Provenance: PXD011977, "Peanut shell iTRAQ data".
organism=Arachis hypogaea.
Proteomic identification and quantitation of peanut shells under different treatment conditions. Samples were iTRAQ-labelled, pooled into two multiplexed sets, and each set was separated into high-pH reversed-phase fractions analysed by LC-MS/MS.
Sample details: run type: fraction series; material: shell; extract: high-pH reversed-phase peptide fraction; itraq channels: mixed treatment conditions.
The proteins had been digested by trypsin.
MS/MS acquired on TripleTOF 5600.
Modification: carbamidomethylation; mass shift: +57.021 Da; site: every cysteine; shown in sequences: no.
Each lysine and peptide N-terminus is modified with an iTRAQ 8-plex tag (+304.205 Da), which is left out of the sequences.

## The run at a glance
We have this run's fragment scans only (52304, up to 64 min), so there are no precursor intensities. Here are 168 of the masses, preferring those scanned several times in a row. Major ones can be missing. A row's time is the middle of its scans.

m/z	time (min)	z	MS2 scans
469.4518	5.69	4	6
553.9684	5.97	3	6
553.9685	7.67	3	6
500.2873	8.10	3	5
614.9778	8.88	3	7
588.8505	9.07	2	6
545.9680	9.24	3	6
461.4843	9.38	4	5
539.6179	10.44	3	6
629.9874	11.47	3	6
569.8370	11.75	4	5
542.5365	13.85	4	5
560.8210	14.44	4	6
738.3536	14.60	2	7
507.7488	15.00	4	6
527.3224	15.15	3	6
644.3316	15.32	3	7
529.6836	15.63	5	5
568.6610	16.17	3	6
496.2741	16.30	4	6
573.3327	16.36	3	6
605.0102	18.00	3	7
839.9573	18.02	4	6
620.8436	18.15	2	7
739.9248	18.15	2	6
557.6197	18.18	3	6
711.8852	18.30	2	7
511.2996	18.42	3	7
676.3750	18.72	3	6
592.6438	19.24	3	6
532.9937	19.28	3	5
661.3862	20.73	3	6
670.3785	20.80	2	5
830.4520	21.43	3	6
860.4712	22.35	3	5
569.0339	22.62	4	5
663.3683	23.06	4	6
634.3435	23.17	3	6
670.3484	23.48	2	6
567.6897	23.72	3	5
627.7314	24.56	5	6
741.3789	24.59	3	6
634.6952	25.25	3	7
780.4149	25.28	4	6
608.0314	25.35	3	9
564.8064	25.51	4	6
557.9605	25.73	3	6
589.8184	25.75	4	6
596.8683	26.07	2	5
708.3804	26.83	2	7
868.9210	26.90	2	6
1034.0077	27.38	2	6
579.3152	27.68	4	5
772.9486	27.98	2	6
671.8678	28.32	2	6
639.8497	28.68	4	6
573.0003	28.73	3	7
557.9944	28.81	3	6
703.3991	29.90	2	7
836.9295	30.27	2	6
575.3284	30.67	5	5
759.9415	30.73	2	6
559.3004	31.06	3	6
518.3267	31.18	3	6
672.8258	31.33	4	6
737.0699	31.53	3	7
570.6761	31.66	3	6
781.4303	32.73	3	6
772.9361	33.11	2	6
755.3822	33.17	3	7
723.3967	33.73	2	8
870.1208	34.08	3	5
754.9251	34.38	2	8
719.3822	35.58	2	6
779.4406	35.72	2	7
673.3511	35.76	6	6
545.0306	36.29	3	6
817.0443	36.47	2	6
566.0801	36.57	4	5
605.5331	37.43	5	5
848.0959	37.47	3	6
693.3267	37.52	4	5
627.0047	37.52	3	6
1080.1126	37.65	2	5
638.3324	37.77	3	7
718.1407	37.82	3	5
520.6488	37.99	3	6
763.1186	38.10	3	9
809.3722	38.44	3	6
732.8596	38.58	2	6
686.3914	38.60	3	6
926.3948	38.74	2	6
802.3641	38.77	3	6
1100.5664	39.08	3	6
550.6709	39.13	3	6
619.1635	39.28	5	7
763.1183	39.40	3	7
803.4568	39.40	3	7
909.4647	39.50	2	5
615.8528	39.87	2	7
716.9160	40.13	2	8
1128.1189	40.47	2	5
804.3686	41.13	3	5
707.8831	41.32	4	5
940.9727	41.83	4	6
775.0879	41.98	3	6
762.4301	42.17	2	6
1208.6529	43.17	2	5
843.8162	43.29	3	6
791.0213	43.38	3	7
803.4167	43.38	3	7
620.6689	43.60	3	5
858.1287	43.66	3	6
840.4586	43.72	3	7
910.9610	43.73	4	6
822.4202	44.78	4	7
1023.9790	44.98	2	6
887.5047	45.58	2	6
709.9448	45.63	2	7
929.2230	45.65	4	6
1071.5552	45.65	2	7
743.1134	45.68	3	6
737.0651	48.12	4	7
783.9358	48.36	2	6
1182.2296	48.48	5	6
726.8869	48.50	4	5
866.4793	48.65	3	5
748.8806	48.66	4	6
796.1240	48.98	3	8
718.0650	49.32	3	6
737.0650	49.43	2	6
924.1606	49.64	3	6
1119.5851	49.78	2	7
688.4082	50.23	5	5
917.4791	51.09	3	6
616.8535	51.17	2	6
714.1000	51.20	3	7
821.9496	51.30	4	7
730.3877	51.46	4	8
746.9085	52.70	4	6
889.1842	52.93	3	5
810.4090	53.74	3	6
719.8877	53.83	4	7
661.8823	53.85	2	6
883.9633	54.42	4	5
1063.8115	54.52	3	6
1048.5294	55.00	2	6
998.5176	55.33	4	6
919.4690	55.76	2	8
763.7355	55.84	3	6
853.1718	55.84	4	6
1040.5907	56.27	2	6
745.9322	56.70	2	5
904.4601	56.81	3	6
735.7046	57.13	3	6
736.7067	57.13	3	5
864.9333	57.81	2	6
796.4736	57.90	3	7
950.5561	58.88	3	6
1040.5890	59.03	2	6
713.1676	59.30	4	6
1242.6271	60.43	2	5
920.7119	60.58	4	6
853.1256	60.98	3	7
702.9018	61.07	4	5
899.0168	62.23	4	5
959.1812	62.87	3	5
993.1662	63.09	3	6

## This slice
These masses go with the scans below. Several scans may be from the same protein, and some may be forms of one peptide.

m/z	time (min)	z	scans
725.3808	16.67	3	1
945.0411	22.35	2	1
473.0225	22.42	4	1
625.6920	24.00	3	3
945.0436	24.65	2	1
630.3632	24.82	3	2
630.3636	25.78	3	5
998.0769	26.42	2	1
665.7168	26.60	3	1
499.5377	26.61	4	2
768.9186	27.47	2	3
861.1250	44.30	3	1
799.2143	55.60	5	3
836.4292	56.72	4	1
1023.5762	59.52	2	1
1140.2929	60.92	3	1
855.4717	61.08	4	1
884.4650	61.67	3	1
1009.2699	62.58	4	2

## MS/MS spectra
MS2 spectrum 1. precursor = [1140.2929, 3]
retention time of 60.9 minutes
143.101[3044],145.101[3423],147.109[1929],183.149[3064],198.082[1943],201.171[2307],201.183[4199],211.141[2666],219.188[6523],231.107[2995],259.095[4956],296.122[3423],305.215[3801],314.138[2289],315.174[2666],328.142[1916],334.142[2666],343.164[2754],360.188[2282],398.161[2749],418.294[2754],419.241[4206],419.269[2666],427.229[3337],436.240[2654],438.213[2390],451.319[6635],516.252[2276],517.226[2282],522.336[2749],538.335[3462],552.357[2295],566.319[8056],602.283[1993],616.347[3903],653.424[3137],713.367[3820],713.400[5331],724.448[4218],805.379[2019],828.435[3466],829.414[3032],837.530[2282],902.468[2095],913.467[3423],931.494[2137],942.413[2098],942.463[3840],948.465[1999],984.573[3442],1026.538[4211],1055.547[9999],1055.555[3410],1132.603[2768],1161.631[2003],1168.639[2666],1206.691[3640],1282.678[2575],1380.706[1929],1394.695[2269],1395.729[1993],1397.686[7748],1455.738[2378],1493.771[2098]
Peak labels:
ion	m/z
y1+	451.319
y2+	552.357
y3+	653.424
y4+	724.448
y5+	837.530
y5++	419.269
b2+	566.319
b3+	713.400
b5+	942.463
b6+	1055.547
b7+	1168.639
b8+	1282.678
b9+	1397.686
b10-NH3+	1493.771
a2+	538.335
internal-NN(+0.98)L	343.164
cleaved tag	305.215
Assignment: NFFNN(+0.98)LLNDLPILTGESNLFIATTK, medium; NFFN(+0.98)NLLNDLPILTGESNLFIATTK, very low
The fragments leave the site open.
Source protein: Activator of Hsp90 ATPase AHSA1-like N-terminal domain-containing protein (Ahy_B06g080137, A0A444YH54)

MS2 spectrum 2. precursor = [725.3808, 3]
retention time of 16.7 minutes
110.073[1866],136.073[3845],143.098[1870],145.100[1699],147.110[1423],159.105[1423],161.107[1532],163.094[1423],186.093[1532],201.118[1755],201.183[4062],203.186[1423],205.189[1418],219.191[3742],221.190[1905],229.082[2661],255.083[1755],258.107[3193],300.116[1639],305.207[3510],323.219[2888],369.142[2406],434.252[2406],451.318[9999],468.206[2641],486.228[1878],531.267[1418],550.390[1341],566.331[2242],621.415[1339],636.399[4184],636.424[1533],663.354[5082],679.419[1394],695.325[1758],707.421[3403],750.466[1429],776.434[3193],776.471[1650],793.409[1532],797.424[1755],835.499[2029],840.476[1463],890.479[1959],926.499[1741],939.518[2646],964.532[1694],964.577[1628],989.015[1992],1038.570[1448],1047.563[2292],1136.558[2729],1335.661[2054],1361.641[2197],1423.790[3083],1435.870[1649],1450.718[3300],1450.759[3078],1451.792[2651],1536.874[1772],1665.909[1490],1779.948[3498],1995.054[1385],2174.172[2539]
Peak labels:
ion	m/z
y5+	531.267
y7+	793.409
y11+	1136.558
b1+	434.252
b3+	663.354
b4+	776.434
b5+	939.518
b6+	1038.570
imm(Y)	136.073
Assignment: ETQIYVASGQVYGGQNR, fairly high
Source protein: O-fucosyltransferase family protein (Ahy_B10g101833, A0A444X0I2)

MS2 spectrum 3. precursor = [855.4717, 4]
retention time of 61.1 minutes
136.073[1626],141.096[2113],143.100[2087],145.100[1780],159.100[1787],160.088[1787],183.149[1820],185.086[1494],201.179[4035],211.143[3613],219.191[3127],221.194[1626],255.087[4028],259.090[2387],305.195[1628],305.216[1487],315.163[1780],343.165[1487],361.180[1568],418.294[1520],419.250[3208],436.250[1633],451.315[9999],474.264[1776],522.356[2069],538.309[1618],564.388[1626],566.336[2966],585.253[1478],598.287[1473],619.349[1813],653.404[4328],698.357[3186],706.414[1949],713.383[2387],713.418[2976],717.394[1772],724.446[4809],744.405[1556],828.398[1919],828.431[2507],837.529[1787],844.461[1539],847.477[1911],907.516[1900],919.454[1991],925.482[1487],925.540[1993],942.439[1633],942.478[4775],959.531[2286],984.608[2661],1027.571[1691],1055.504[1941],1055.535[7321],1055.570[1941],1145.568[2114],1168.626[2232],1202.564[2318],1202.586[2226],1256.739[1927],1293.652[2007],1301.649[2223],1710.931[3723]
Peak labels:
ion	m/z
y1+	451.315
y3+	653.404
y4+	724.446
y5+	837.529
y6+	984.608
b1+	419.250
b3+	713.383
b5+	942.478
b6+	1055.535
b7+	1168.626
internal-SNL	315.163
Assignment: NFFNN(+0.98)LLNDLPILTGESNLFIATTK, low; NFFN(+0.98)NLLNDLPILTGESNLFIATTK, very low
The fragments leave the site open.
Source protein: Activator of Hsp90 ATPase AHSA1-like N-terminal domain-containing protein (Ahy_B06g080137, A0A444YH54)

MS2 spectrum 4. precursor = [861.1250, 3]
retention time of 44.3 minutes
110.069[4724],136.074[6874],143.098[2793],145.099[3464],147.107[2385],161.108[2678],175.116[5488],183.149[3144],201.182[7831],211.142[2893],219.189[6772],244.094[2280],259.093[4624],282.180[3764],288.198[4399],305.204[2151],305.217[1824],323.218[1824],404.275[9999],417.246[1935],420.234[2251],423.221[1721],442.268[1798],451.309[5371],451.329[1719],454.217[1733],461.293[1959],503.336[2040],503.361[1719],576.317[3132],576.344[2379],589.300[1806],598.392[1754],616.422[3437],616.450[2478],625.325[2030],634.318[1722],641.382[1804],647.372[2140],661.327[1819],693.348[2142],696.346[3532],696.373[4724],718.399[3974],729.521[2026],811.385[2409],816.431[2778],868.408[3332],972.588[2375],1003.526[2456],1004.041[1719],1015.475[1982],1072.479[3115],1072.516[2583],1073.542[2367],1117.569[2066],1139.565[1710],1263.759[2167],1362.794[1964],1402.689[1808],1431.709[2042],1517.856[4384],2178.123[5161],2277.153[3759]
Peak labels:
ion	m/z
y1+	175.116
y2+	288.198
y3+	417.246
y6+	816.431
y9++	589.300
y17++	1003.526
y19+	2178.123
b1+	404.275
b4+	647.372
b5+	718.399
y11-NH3+	1402.689
b18-NH3+	2277.153
internal-GDA	244.094
internal-APL	282.180
imm(Y)	136.074
Assignment: VGDAAPLAYIEFVDRENELR, fairly high
Source protein: Ribosomal protein L17 (Ahy_A09g045902, A0A445BNE4)

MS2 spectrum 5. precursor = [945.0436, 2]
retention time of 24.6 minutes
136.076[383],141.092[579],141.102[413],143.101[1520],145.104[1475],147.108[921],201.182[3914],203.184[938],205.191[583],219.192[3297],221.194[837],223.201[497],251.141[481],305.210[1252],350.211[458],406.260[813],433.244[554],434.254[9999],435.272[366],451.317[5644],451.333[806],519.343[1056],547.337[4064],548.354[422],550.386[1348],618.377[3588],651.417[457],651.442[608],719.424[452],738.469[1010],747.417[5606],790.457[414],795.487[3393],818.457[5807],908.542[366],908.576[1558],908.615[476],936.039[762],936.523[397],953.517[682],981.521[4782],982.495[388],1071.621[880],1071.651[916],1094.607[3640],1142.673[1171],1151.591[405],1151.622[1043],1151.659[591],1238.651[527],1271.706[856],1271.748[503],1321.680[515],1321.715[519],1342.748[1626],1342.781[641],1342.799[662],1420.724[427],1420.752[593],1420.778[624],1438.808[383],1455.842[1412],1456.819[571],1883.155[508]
Peak labels:
ion	m/z
y1+	451.317
y2+	550.386
y3+	651.442
y4+	738.469
y5+	795.487
y6+	908.576
y7+	1071.621
y8+	1142.673
y9+	1271.706
y10+	1342.748
y11+	1455.842
b1+	434.254
b2+	547.337
b3+	618.377
b4+	747.417
b5+	818.457
b6+	981.521
b7+	1094.607
b8+	1151.622
b9+	1238.651
y11-NH3+	1438.808
y11-H2O++	719.424
b10-H2O+	1321.680
b11-H2O+	1420.752
a1+	406.260
a2+	519.343
a5+	790.457
a6+	953.517
parent-H2O++	936.039
parent-NH3++	936.523
imm(Y)	136.076
cleaved tag	305.210
Assignment: EIAEAYLGSTVK, high
Source protein: Heat shock cognate 70 kDa protein (Ahy_A04g017187, A0A445DA98)

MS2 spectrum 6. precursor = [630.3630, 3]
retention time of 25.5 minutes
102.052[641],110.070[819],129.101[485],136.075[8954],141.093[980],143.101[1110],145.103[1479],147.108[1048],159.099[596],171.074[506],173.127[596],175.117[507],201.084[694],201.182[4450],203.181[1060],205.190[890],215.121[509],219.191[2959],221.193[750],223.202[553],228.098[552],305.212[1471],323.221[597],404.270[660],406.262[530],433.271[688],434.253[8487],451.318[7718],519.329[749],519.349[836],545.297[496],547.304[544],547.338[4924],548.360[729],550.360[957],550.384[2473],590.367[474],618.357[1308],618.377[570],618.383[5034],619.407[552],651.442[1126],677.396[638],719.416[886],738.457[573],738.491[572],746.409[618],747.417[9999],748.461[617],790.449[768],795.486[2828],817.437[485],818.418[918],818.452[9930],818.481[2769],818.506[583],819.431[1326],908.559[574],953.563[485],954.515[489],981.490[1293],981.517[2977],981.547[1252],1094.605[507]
The same neutral mass as scan 5, in a different charge state. Shared peaks include scan 5's b5+, b6+, b7+, y1+, y2+, y4+, y5+ and y6+.
Peak labels:
ion	m/z
y1+	451.318
y2+	550.384
y4+	738.457
y5+	795.486
y6+	908.559
b1+	434.253
b2+	547.338
b3+	618.377
b4+	747.417
b5+	818.452
b6+	981.517
b7+	1094.605
y11-H2O++	719.416
a1+	406.262
a2+	519.349
imm(Y)	136.075
cleaved tag	305.212
Assignment: EIAEAYLGSTVK, high
Source protein: Heat shock cognate 70 kDa protein (Ahy_A04g017187, A0A445DA98)

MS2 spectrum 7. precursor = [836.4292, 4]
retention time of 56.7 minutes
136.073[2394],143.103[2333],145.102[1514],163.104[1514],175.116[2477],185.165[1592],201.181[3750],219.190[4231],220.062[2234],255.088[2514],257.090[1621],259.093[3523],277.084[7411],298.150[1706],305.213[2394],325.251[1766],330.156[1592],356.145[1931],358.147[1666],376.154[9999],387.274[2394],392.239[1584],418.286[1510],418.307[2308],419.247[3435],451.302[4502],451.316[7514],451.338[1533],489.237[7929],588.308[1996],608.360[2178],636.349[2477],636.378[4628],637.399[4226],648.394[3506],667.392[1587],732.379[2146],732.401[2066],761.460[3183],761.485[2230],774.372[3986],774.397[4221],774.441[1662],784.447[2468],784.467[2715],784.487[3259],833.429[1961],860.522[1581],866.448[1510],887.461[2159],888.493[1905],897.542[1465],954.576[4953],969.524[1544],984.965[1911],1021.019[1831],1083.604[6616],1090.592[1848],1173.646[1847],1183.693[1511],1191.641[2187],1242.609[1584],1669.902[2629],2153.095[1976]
Peak labels:
ion	m/z
y1+	175.116
y3+	387.274
y6+	732.379
y7+	833.429
y17++	984.965
y19+	2153.095
b1+	418.286
b3+	648.394
b4+	761.460
b5+	860.522
Assignment: ITELVNDTLASEESDRFTALTTEDVLR, fairly high
Source protein: 3'(2'),5'-bisphosphate nucleotidase (Ahy_B03g062042, A0A444ZSZ3)

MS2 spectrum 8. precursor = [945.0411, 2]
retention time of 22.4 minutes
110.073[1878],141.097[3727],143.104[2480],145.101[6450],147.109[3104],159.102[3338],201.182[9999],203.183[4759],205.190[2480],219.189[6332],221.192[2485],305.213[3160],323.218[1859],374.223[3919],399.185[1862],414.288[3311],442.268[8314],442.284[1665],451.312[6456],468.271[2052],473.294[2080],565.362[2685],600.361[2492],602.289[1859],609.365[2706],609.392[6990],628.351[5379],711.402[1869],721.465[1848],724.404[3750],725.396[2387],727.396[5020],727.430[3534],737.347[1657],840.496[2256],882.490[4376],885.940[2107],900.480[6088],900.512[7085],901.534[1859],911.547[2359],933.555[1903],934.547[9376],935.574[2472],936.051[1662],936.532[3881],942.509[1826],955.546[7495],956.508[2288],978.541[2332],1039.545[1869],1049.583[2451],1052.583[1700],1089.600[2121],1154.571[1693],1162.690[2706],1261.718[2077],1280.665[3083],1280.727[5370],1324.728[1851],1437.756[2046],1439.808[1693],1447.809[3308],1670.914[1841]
Peak labels:
ion	m/z
y1+	451.312
y3+	609.392
y4+	724.404
y6+	934.547
y7+	1049.583
y9+	1261.718
y10+	1447.809
b1+	442.268
b2+	628.351
b3+	727.430
b4+	840.496
b5+	955.546
b6+	1052.583
a2+	600.361
parent-H2O++	936.051
parent-NH3++	936.532
imm(H)	110.073
cleaved tag	305.213
Assignment: HWVLDPIDGTK, high
Source protein: 3'(2'),5'-bisphosphate nucleotidase (Ahy_B03g062042, A0A444ZSZ3)

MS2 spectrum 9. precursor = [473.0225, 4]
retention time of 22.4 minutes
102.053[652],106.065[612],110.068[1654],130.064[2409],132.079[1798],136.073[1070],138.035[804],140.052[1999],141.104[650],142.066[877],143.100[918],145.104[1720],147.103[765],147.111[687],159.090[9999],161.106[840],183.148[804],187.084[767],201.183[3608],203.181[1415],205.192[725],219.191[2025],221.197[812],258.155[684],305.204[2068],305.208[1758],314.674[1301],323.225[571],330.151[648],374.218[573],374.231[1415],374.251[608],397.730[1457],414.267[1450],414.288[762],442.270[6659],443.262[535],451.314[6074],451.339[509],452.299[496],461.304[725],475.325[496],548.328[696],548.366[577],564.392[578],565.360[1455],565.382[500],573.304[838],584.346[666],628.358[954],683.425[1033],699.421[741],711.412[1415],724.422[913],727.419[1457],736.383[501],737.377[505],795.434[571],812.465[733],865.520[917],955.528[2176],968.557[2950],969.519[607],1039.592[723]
The same neutral mass as scan 8, in a different charge state and at about the same time. The peaks in common include scan 8's b1+, b2+, b3+, b5+ and y1+.
Peak labels:
ion	m/z
y1+	451.314
y4+	724.422
b1+	442.270
b2+	628.358
b2++	314.674
b3+	727.419
b5+	955.528
a3+	699.421
imm(H)	110.068
imm(W)	159.090
Assignment: HWVLDPIDGTK, high
Source protein: 3'(2'),5'-bisphosphate nucleotidase (Ahy_B03g062042, A0A444ZSZ3)

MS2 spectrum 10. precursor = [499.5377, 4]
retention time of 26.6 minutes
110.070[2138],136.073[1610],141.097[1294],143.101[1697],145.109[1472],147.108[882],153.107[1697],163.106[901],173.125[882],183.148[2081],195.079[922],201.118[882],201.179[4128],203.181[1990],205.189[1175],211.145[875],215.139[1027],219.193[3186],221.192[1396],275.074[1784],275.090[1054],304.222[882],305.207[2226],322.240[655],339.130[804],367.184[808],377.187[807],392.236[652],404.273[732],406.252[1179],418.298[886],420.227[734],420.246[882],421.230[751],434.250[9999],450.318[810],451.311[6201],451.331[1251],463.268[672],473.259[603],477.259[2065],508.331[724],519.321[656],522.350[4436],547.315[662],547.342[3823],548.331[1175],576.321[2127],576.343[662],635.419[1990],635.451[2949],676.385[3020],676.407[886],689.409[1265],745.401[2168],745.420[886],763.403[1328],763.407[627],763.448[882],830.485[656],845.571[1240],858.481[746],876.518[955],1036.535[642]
Peak labels:
ion	m/z
y1+	451.311
y2+	522.350
y3+	635.451
y5+	845.571
b1+	434.250
b2+	547.342
b3+	676.385
b4+	763.407
b6+	1036.535
b4-H2O+	745.401
b5-H2O+	858.481
a1+	406.252
Assignment: ELESICNPIIAK, high
Source protein: Heat shock cognate 70 kDa protein (Ahy_A04g017187, A0A445DA98)

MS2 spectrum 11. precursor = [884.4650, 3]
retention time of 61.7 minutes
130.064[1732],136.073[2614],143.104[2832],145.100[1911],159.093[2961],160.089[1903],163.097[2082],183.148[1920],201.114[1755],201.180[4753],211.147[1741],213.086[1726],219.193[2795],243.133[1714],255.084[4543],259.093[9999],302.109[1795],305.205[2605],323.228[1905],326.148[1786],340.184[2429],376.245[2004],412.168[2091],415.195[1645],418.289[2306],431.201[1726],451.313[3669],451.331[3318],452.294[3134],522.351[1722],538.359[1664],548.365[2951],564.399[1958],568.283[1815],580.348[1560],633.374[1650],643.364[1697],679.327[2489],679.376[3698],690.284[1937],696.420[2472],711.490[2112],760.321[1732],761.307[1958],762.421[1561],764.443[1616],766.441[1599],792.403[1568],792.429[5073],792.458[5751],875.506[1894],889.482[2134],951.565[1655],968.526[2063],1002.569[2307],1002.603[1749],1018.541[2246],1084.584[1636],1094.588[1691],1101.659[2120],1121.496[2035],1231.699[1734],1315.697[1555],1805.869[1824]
Peak labels: no assignments
Assignment: no reliable match

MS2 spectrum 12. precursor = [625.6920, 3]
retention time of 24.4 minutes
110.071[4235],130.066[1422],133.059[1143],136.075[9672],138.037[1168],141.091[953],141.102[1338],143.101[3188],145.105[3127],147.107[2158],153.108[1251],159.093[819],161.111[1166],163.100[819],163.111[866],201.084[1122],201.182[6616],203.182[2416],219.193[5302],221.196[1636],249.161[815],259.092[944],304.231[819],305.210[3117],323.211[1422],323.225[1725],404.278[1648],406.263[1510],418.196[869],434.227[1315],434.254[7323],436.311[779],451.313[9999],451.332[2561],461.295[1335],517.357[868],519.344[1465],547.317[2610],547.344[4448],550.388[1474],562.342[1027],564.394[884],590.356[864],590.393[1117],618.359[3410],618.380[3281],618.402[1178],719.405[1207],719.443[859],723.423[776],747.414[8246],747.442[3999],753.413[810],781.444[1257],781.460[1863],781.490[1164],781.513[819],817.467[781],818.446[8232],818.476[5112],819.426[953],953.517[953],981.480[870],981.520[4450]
Peak labels:
ion	m/z
y1+	451.313
y2+	550.388
y5+	781.460
b1+	434.254
b2+	547.344
b3+	618.380
b4+	747.414
b5+	818.446
b6+	981.520
a1+	406.263
a2+	519.344
a3+	590.393
a6+	953.517
internal-AE	201.084
imm(Y)	136.075
cleaved tag	305.210
Assignment: EIAEAYLGSSVK, high
Source protein: a variant or close relative of Heat shock cognate 70 kDa protein (Ahy_A04g017187, A0A445DA98)

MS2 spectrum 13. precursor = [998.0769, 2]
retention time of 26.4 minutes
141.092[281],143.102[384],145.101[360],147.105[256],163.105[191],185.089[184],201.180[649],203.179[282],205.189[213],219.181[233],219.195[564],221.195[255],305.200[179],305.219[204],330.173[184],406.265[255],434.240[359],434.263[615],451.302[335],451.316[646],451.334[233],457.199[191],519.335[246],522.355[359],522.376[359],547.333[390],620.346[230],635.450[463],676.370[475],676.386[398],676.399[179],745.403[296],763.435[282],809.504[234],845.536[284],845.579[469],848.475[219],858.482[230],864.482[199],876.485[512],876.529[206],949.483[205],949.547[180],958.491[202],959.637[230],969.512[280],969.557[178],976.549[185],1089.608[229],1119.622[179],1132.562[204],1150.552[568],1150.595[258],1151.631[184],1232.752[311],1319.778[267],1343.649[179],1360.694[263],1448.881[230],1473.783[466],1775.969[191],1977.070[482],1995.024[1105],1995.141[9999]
Same neutral mass as scan 10, in a different charge state and at about the same time. Recurring here: scan 10's b2+, b3+, y1+, y2+, y3+ and y5+.
Peak labels:
ion	m/z
y1+	451.316
y2+	522.355
y3+	635.450
y5+	845.579
y6+	959.637
y8+	1232.752
y9+	1319.778
b1+	434.263
b2+	547.333
b3+	676.386
b5+	876.485
b7+	1150.552
b9+	1360.694
b10+	1473.783
b4-H2O+	745.403
b5-H2O+	858.482
b7-H2O+	1132.562
a1+	406.265
a2+	519.335
parent+	1995.141
Assignment: ELESICNPIIAK, high
Source protein: Heat shock cognate 70 kDa protein (Ahy_A04g017187, A0A445DA98)

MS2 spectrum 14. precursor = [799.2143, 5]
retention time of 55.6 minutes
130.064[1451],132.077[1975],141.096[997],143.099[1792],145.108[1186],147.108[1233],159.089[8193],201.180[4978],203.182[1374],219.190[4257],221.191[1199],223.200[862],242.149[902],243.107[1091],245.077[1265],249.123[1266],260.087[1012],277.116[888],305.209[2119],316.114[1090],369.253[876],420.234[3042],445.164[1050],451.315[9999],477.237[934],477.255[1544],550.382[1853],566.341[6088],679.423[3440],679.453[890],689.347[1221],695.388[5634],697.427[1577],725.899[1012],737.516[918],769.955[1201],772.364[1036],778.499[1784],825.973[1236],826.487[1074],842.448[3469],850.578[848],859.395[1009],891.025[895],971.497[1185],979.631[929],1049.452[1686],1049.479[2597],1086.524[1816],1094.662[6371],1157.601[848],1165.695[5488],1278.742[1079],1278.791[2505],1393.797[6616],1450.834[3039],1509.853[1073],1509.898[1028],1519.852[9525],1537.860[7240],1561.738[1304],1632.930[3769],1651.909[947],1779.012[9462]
Peak labels:
ion	m/z
y1+	451.315
y2+	566.341
y3+	695.388
y4+	842.448
y5+	971.497
y6+	1086.524
b1+	737.516
b1++	369.253
b2+	850.578
b3+	979.631
b4+	1094.662
b5+	1165.695
b6+	1278.791
b7+	1393.797
b8+	1450.834
b9+	1537.860
b10++	825.973
b11+	1779.012
y5-H2O++	477.255
b9-H2O+	1519.852
b10-H2O+	1632.930
internal-IQ	242.149
internal-NQ	243.107
internal-ED	245.077
internal-EF-CO	249.123
internal-DGS	260.087
internal-EF	277.116
internal-EDA	316.114
internal-DSNQ	445.164
imm(W)	159.089
cleaved tag	305.209
Assignment: KIEDAIDGSIQWLDSNQLAEADEFEDK, high
Source protein: a variant or close relative of Heat shock cognate 70 kDa protein (Ahy_A04g017187, A0A445DA98)

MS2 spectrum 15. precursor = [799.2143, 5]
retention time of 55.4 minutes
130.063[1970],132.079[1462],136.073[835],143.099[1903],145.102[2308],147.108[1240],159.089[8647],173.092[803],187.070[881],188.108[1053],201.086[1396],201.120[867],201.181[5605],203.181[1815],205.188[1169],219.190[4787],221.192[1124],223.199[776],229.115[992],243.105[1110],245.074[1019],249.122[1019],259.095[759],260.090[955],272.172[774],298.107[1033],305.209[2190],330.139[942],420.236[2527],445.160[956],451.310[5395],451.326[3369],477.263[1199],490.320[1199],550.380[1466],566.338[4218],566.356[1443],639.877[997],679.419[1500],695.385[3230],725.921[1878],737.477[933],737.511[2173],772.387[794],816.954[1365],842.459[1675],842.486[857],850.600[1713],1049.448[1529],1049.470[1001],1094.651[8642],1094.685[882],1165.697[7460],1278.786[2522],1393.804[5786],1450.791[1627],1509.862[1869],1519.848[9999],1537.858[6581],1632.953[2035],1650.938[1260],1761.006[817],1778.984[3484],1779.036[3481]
The same precursor as scan 14 and at about the same time. The peaks in common include that scan's b6+, b7+, b9+, b11+, y1+, y2+, y3+ and y4+.
Peak labels:
ion	m/z
y1+	451.326
y2+	566.338
y3+	695.385
y4+	842.459
b1+	737.511
b2+	850.600
b3++	490.320
b4+	1094.651
b5+	1165.697
b6+	1278.786
b7+	1393.804
b8++	725.921
b9+	1537.858
b10+	1650.938
b11+	1779.036
b9-H2O+	1519.848
b10-H2O+	1632.953
b11-H2O+	1761.006
a9+	1509.862
internal-AE-CO	173.092
internal-DA	187.070
internal-AE	201.086
internal-ID	229.115
internal-ED	245.074
internal-SNQ	330.139
imm(W)	159.089
cleaved tag	305.209
Assignment: KIEDAIDGSIQWLDSNQLAEADEFEDK, high
Source protein: a variant or close relative of Heat shock cognate 70 kDa protein (Ahy_A04g017187, A0A445DA98)

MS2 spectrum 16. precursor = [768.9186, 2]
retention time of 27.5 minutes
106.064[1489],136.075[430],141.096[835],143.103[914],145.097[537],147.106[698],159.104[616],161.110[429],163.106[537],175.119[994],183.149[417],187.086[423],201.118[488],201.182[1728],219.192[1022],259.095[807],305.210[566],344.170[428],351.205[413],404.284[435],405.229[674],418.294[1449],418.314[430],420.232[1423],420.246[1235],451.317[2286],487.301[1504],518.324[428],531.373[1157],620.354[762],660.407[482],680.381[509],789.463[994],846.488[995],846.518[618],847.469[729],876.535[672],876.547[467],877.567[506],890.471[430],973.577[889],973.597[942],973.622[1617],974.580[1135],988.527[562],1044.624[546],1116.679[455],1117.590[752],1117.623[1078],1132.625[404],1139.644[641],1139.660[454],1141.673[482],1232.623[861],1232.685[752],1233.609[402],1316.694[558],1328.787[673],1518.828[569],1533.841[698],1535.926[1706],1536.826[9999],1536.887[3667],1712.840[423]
Peak labels:
ion	m/z
y1+	175.119
y3+	405.229
y8+	890.471
y11+	1117.590
b1+	420.246
b6+	847.469
b9+	1132.625
parent+	1536.826
cleaved tag	305.210
Assignment: DAGVISGLN(+0.98)VMR, low
Source protein: a variant or close relative of Heat shock cognate 70 kDa protein (Ahy_A04g017187, A0A445DA98), if the peptide is right

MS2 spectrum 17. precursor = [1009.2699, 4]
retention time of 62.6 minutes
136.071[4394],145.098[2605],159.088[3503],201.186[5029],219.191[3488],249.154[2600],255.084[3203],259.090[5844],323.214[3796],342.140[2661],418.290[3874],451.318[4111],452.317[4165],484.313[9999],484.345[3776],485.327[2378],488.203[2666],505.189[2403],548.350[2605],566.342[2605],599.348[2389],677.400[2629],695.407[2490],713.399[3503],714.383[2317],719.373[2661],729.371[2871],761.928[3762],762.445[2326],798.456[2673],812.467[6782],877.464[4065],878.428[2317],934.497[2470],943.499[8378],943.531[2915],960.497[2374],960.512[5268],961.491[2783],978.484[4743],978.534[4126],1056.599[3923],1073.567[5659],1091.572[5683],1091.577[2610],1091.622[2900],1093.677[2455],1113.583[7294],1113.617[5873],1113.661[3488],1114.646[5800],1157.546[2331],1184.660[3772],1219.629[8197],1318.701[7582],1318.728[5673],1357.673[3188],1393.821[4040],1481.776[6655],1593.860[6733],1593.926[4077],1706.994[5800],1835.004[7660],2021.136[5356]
Peak labels:
ion	m/z
y1+	451.318
y2+	566.342
y7+	1157.546
b7+	1393.821
b8++	761.928
b10+	1706.994
b11+	1835.004
b12+	2021.136
Assignment: KIEDAVEEAIQWLEGN(+0.98)QLAEADEFEDK at M+1, low; KIEDAVEEAIQWLEGNQ(+0.98)LAEADEFEDK at M+1, very low
Source protein: a variant or close relative of Heat shock cognate 70 kDa protein (Ahy_A04g017187, A0A445DA98), if the peptide is right

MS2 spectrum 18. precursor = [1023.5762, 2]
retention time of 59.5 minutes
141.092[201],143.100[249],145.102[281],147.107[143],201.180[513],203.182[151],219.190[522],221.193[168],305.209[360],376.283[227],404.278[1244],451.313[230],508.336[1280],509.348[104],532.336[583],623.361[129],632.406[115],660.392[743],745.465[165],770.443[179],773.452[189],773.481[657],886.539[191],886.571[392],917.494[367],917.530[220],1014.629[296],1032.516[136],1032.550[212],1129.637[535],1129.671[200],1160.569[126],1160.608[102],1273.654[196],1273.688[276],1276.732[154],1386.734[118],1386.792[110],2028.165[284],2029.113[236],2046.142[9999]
Peak labels:
ion	m/z
y1+	451.313
y2+	508.336
y3+	623.361
y4+	770.443
y5+	917.494
y6+	1032.516
y7+	1160.608
y8+	1273.688
y9+	1386.734
b1+	404.278
b2+	532.336
b3+	660.392
b4+	773.481
b5+	886.571
b6+	1014.629
b7+	1129.637
b8+	1276.732
a1+	376.283
a3+	632.406
parent+	2046.142
cleaved tag	305.209
Assignment: VQQLLQDFFN(+0.98)GK, high
Source protein: Heat shock cognate 70 kDa protein (Ahy_A04g017187, A0A445DA98)

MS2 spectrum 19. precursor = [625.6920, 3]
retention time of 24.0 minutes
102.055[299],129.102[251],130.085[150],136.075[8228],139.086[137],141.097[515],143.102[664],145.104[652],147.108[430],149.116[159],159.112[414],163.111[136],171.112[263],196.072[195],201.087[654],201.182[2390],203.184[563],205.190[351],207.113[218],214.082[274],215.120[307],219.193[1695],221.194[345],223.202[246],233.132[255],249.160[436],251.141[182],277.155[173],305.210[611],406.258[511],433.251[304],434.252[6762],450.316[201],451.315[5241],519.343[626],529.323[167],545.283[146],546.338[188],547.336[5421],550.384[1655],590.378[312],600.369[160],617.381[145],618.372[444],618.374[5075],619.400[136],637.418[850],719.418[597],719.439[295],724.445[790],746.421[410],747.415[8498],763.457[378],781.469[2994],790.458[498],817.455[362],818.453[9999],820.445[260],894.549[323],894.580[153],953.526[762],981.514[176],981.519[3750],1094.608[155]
The same precursor as scan 12 and at about the same time. The peaks in common include that scan's b2+, b3+, b4+, b5+, b6+, y1+, y2+ and y5+.
Peak labels:
ion	m/z
y1+	451.315
y2+	550.384
y3+	637.418
y4+	724.445
y5+	781.469
y6+	894.549
b1+	434.252
b2+	547.336
b3+	618.374
b4+	747.415
b5+	818.453
b6+	981.519
b7+	1094.608
y3-H2O+	619.400
y5-H2O+	763.457
b3-H2O+	600.369
a1+	406.258
a2+	519.343
a3+	590.378
a4+	719.418
a5+	790.458
a6+	953.526
internal-LG	171.112
internal-AE	201.087
internal-YL-CO	249.160
internal-YL	277.155
imm(E)	102.055
imm(Y)	136.075
cleaved tag	305.210
Assignment: EIAEAYLGSSVK, high
Source protein: a variant or close relative of Heat shock cognate 70 kDa protein (Ahy_A04g017187, A0A445DA98)

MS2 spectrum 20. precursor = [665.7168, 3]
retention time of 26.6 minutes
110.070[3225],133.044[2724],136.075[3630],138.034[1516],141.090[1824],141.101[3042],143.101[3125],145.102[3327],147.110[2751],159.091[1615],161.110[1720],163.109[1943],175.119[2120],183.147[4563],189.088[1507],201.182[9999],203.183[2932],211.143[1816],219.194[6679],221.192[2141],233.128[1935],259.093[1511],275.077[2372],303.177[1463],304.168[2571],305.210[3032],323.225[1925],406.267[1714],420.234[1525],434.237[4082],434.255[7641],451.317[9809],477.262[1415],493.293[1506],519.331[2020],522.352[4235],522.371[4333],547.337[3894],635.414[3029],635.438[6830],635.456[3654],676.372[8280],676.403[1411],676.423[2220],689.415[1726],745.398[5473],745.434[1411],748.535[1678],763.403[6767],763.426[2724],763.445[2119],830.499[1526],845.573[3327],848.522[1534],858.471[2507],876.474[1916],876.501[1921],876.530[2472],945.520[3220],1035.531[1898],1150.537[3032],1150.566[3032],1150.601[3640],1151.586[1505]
The same neutral mass as scan 10, in a different charge state and at about the same time. The peaks in common include scan 10's b1+, b2+, b3+, b4+, y1+, y2+, y3+ and y5+.
Peak labels:
ion	m/z
y1+	451.317
y2+	522.352
y3+	635.438
y5+	845.573
b1+	434.255
b2+	547.337
b3+	676.372
b4+	763.403
b5+	876.501
b7+	1150.566
b4-H2O+	745.398
b5-H2O+	858.471
imm(C(cam))	133.044
cleaved tag	305.210
Assignment: ELESICNPIIAK, high
Source protein: Heat shock cognate 70 kDa protein (Ahy_A04g017187, A0A445DA98)

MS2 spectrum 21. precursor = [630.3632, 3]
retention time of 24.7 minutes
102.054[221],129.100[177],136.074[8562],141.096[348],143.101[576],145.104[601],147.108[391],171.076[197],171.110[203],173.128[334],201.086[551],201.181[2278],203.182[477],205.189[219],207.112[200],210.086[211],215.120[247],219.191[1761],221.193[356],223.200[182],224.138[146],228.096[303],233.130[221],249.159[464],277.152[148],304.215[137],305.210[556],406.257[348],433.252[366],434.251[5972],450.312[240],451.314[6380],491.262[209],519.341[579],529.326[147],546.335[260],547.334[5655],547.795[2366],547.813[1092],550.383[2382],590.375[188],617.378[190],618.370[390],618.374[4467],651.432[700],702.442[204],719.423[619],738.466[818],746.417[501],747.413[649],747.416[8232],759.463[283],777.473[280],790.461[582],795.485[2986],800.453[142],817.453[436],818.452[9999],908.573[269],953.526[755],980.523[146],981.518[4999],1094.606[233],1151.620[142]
Same precursor as scan 6. Shared peaks include scan 6's b5+, b6+, b7+, y1+, y2+, y4+, y5+ and y6+.
Peak labels:
ion	m/z
y1+	451.314
y2+	550.383
y3+	651.432
y4+	738.466
y5+	795.485
y6+	908.573
b1+	434.251
b2+	547.334
b3+	618.374
b4+	747.416
b5+	818.452
b6+	981.518
b7+	1094.606
b8+	1151.620
y5-H2O+	777.473
y11-H2O++	719.423
b2-H2O+	529.326
b5-H2O+	800.453
a1+	406.257
a2+	519.341
a3+	590.375
a5+	790.461
a6+	953.526
internal-LG	171.110
internal-AE	201.086
internal-YL-CO	249.159
internal-YL	277.152
imm(E)	102.054
imm(Y)	136.074
cleaved tag	305.210
Assignment: EIAEAYLGSTVK, high
Source protein: Heat shock cognate 70 kDa protein (Ahy_A04g017187, A0A445DA98)

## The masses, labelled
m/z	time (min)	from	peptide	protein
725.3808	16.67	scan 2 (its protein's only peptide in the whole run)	ETQIYVASGQVYGGQNR	O-fucosyltransferase family protein (A0A444X0I2) (rests on one peptide)
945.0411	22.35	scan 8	HWVLDPIDGTK	3'(2'),5'-bisphosphate nucleotidase (A0A444ZSZ3)
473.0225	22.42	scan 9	HWVLDPIDGTK	3'(2'),5'-bisphosphate nucleotidase (A0A444ZSZ3)
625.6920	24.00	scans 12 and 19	EIAEAYLGSSVK	a variant or close relative of Heat shock cognate 70 kDa protein (A0A445DA98)
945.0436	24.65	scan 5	EIAEAYLGSTVK	Heat shock cognate 70 kDa protein (A0A445DA98)
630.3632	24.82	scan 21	EIAEAYLGSTVK	Heat shock cognate 70 kDa protein (A0A445DA98)
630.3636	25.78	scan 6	EIAEAYLGSTVK	Heat shock cognate 70 kDa protein (A0A445DA98)
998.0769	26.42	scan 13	ELESICNPIIAK	Heat shock cognate 70 kDa protein (A0A445DA98)
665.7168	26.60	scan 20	ELESICNPIIAK	Heat shock cognate 70 kDa protein (A0A445DA98)
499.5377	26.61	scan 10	ELESICNPIIAK	Heat shock cognate 70 kDa protein (A0A445DA98)
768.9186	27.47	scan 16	DAGVISGLN(+0.98)VMR (only a guess)	a variant or close relative of Heat shock cognate 70 kDa protein (A0A445DA98), if the peptide is right
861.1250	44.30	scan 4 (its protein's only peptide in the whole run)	VGDAAPLAYIEFVDRENELR	Ribosomal protein L17 (A0A445BNE4) (rests on one peptide)
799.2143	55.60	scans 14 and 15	KIEDAIDGSIQWLDSNQLAEADEFEDK	a variant or close relative of Heat shock cognate 70 kDa protein (A0A445DA98)
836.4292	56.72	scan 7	ITELVNDTLASEESDRFTALTTEDVLR	3'(2'),5'-bisphosphate nucleotidase (A0A444ZSZ3)
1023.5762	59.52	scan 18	VQQLLQDFFN(+0.98)GK	Heat shock cognate 70 kDa protein (A0A445DA98)
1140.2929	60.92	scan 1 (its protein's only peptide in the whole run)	NFFNN(+0.98)LLNDLPILTGESNLFIATTK (site uncertain)	Activator of Hsp90 ATPase AHSA1-like N-terminal domain-containing protein (A0A444YH54) (rests on one peptide)
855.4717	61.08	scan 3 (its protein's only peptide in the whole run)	NFFNN(+0.98)LLNDLPILTGESNLFIATTK (site uncertain)	Activator of Hsp90 ATPase AHSA1-like N-terminal domain-containing protein (A0A444YH54) (rests on one peptide)
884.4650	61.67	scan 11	unknown	-
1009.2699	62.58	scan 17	KIEDAVEEAIQWLEGN(+0.98)QLAEADEFEDK at M+1 (only a guess)	a variant or close relative of Heat shock cognate 70 kDa protein (A0A445DA98), if the peptide is right

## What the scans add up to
- Scans 5, 6, 10, 12, 13, 14, 15, 18, 19, 20 and 21: 5 peptides of Heat shock cognate 70 kDa protein (Ahy_A04g017187, A0A445DA98) or of its close relatives. Scans 16 and 17 may belong here too.
- Scans 7, 8 and 9: 2 peptides of 3'(2'),5'-bisphosphate nucleotidase (Ahy_B03g062042, A0A444ZSZ3). These scans cover residues 158-184 and 199-209 of its 434 residues.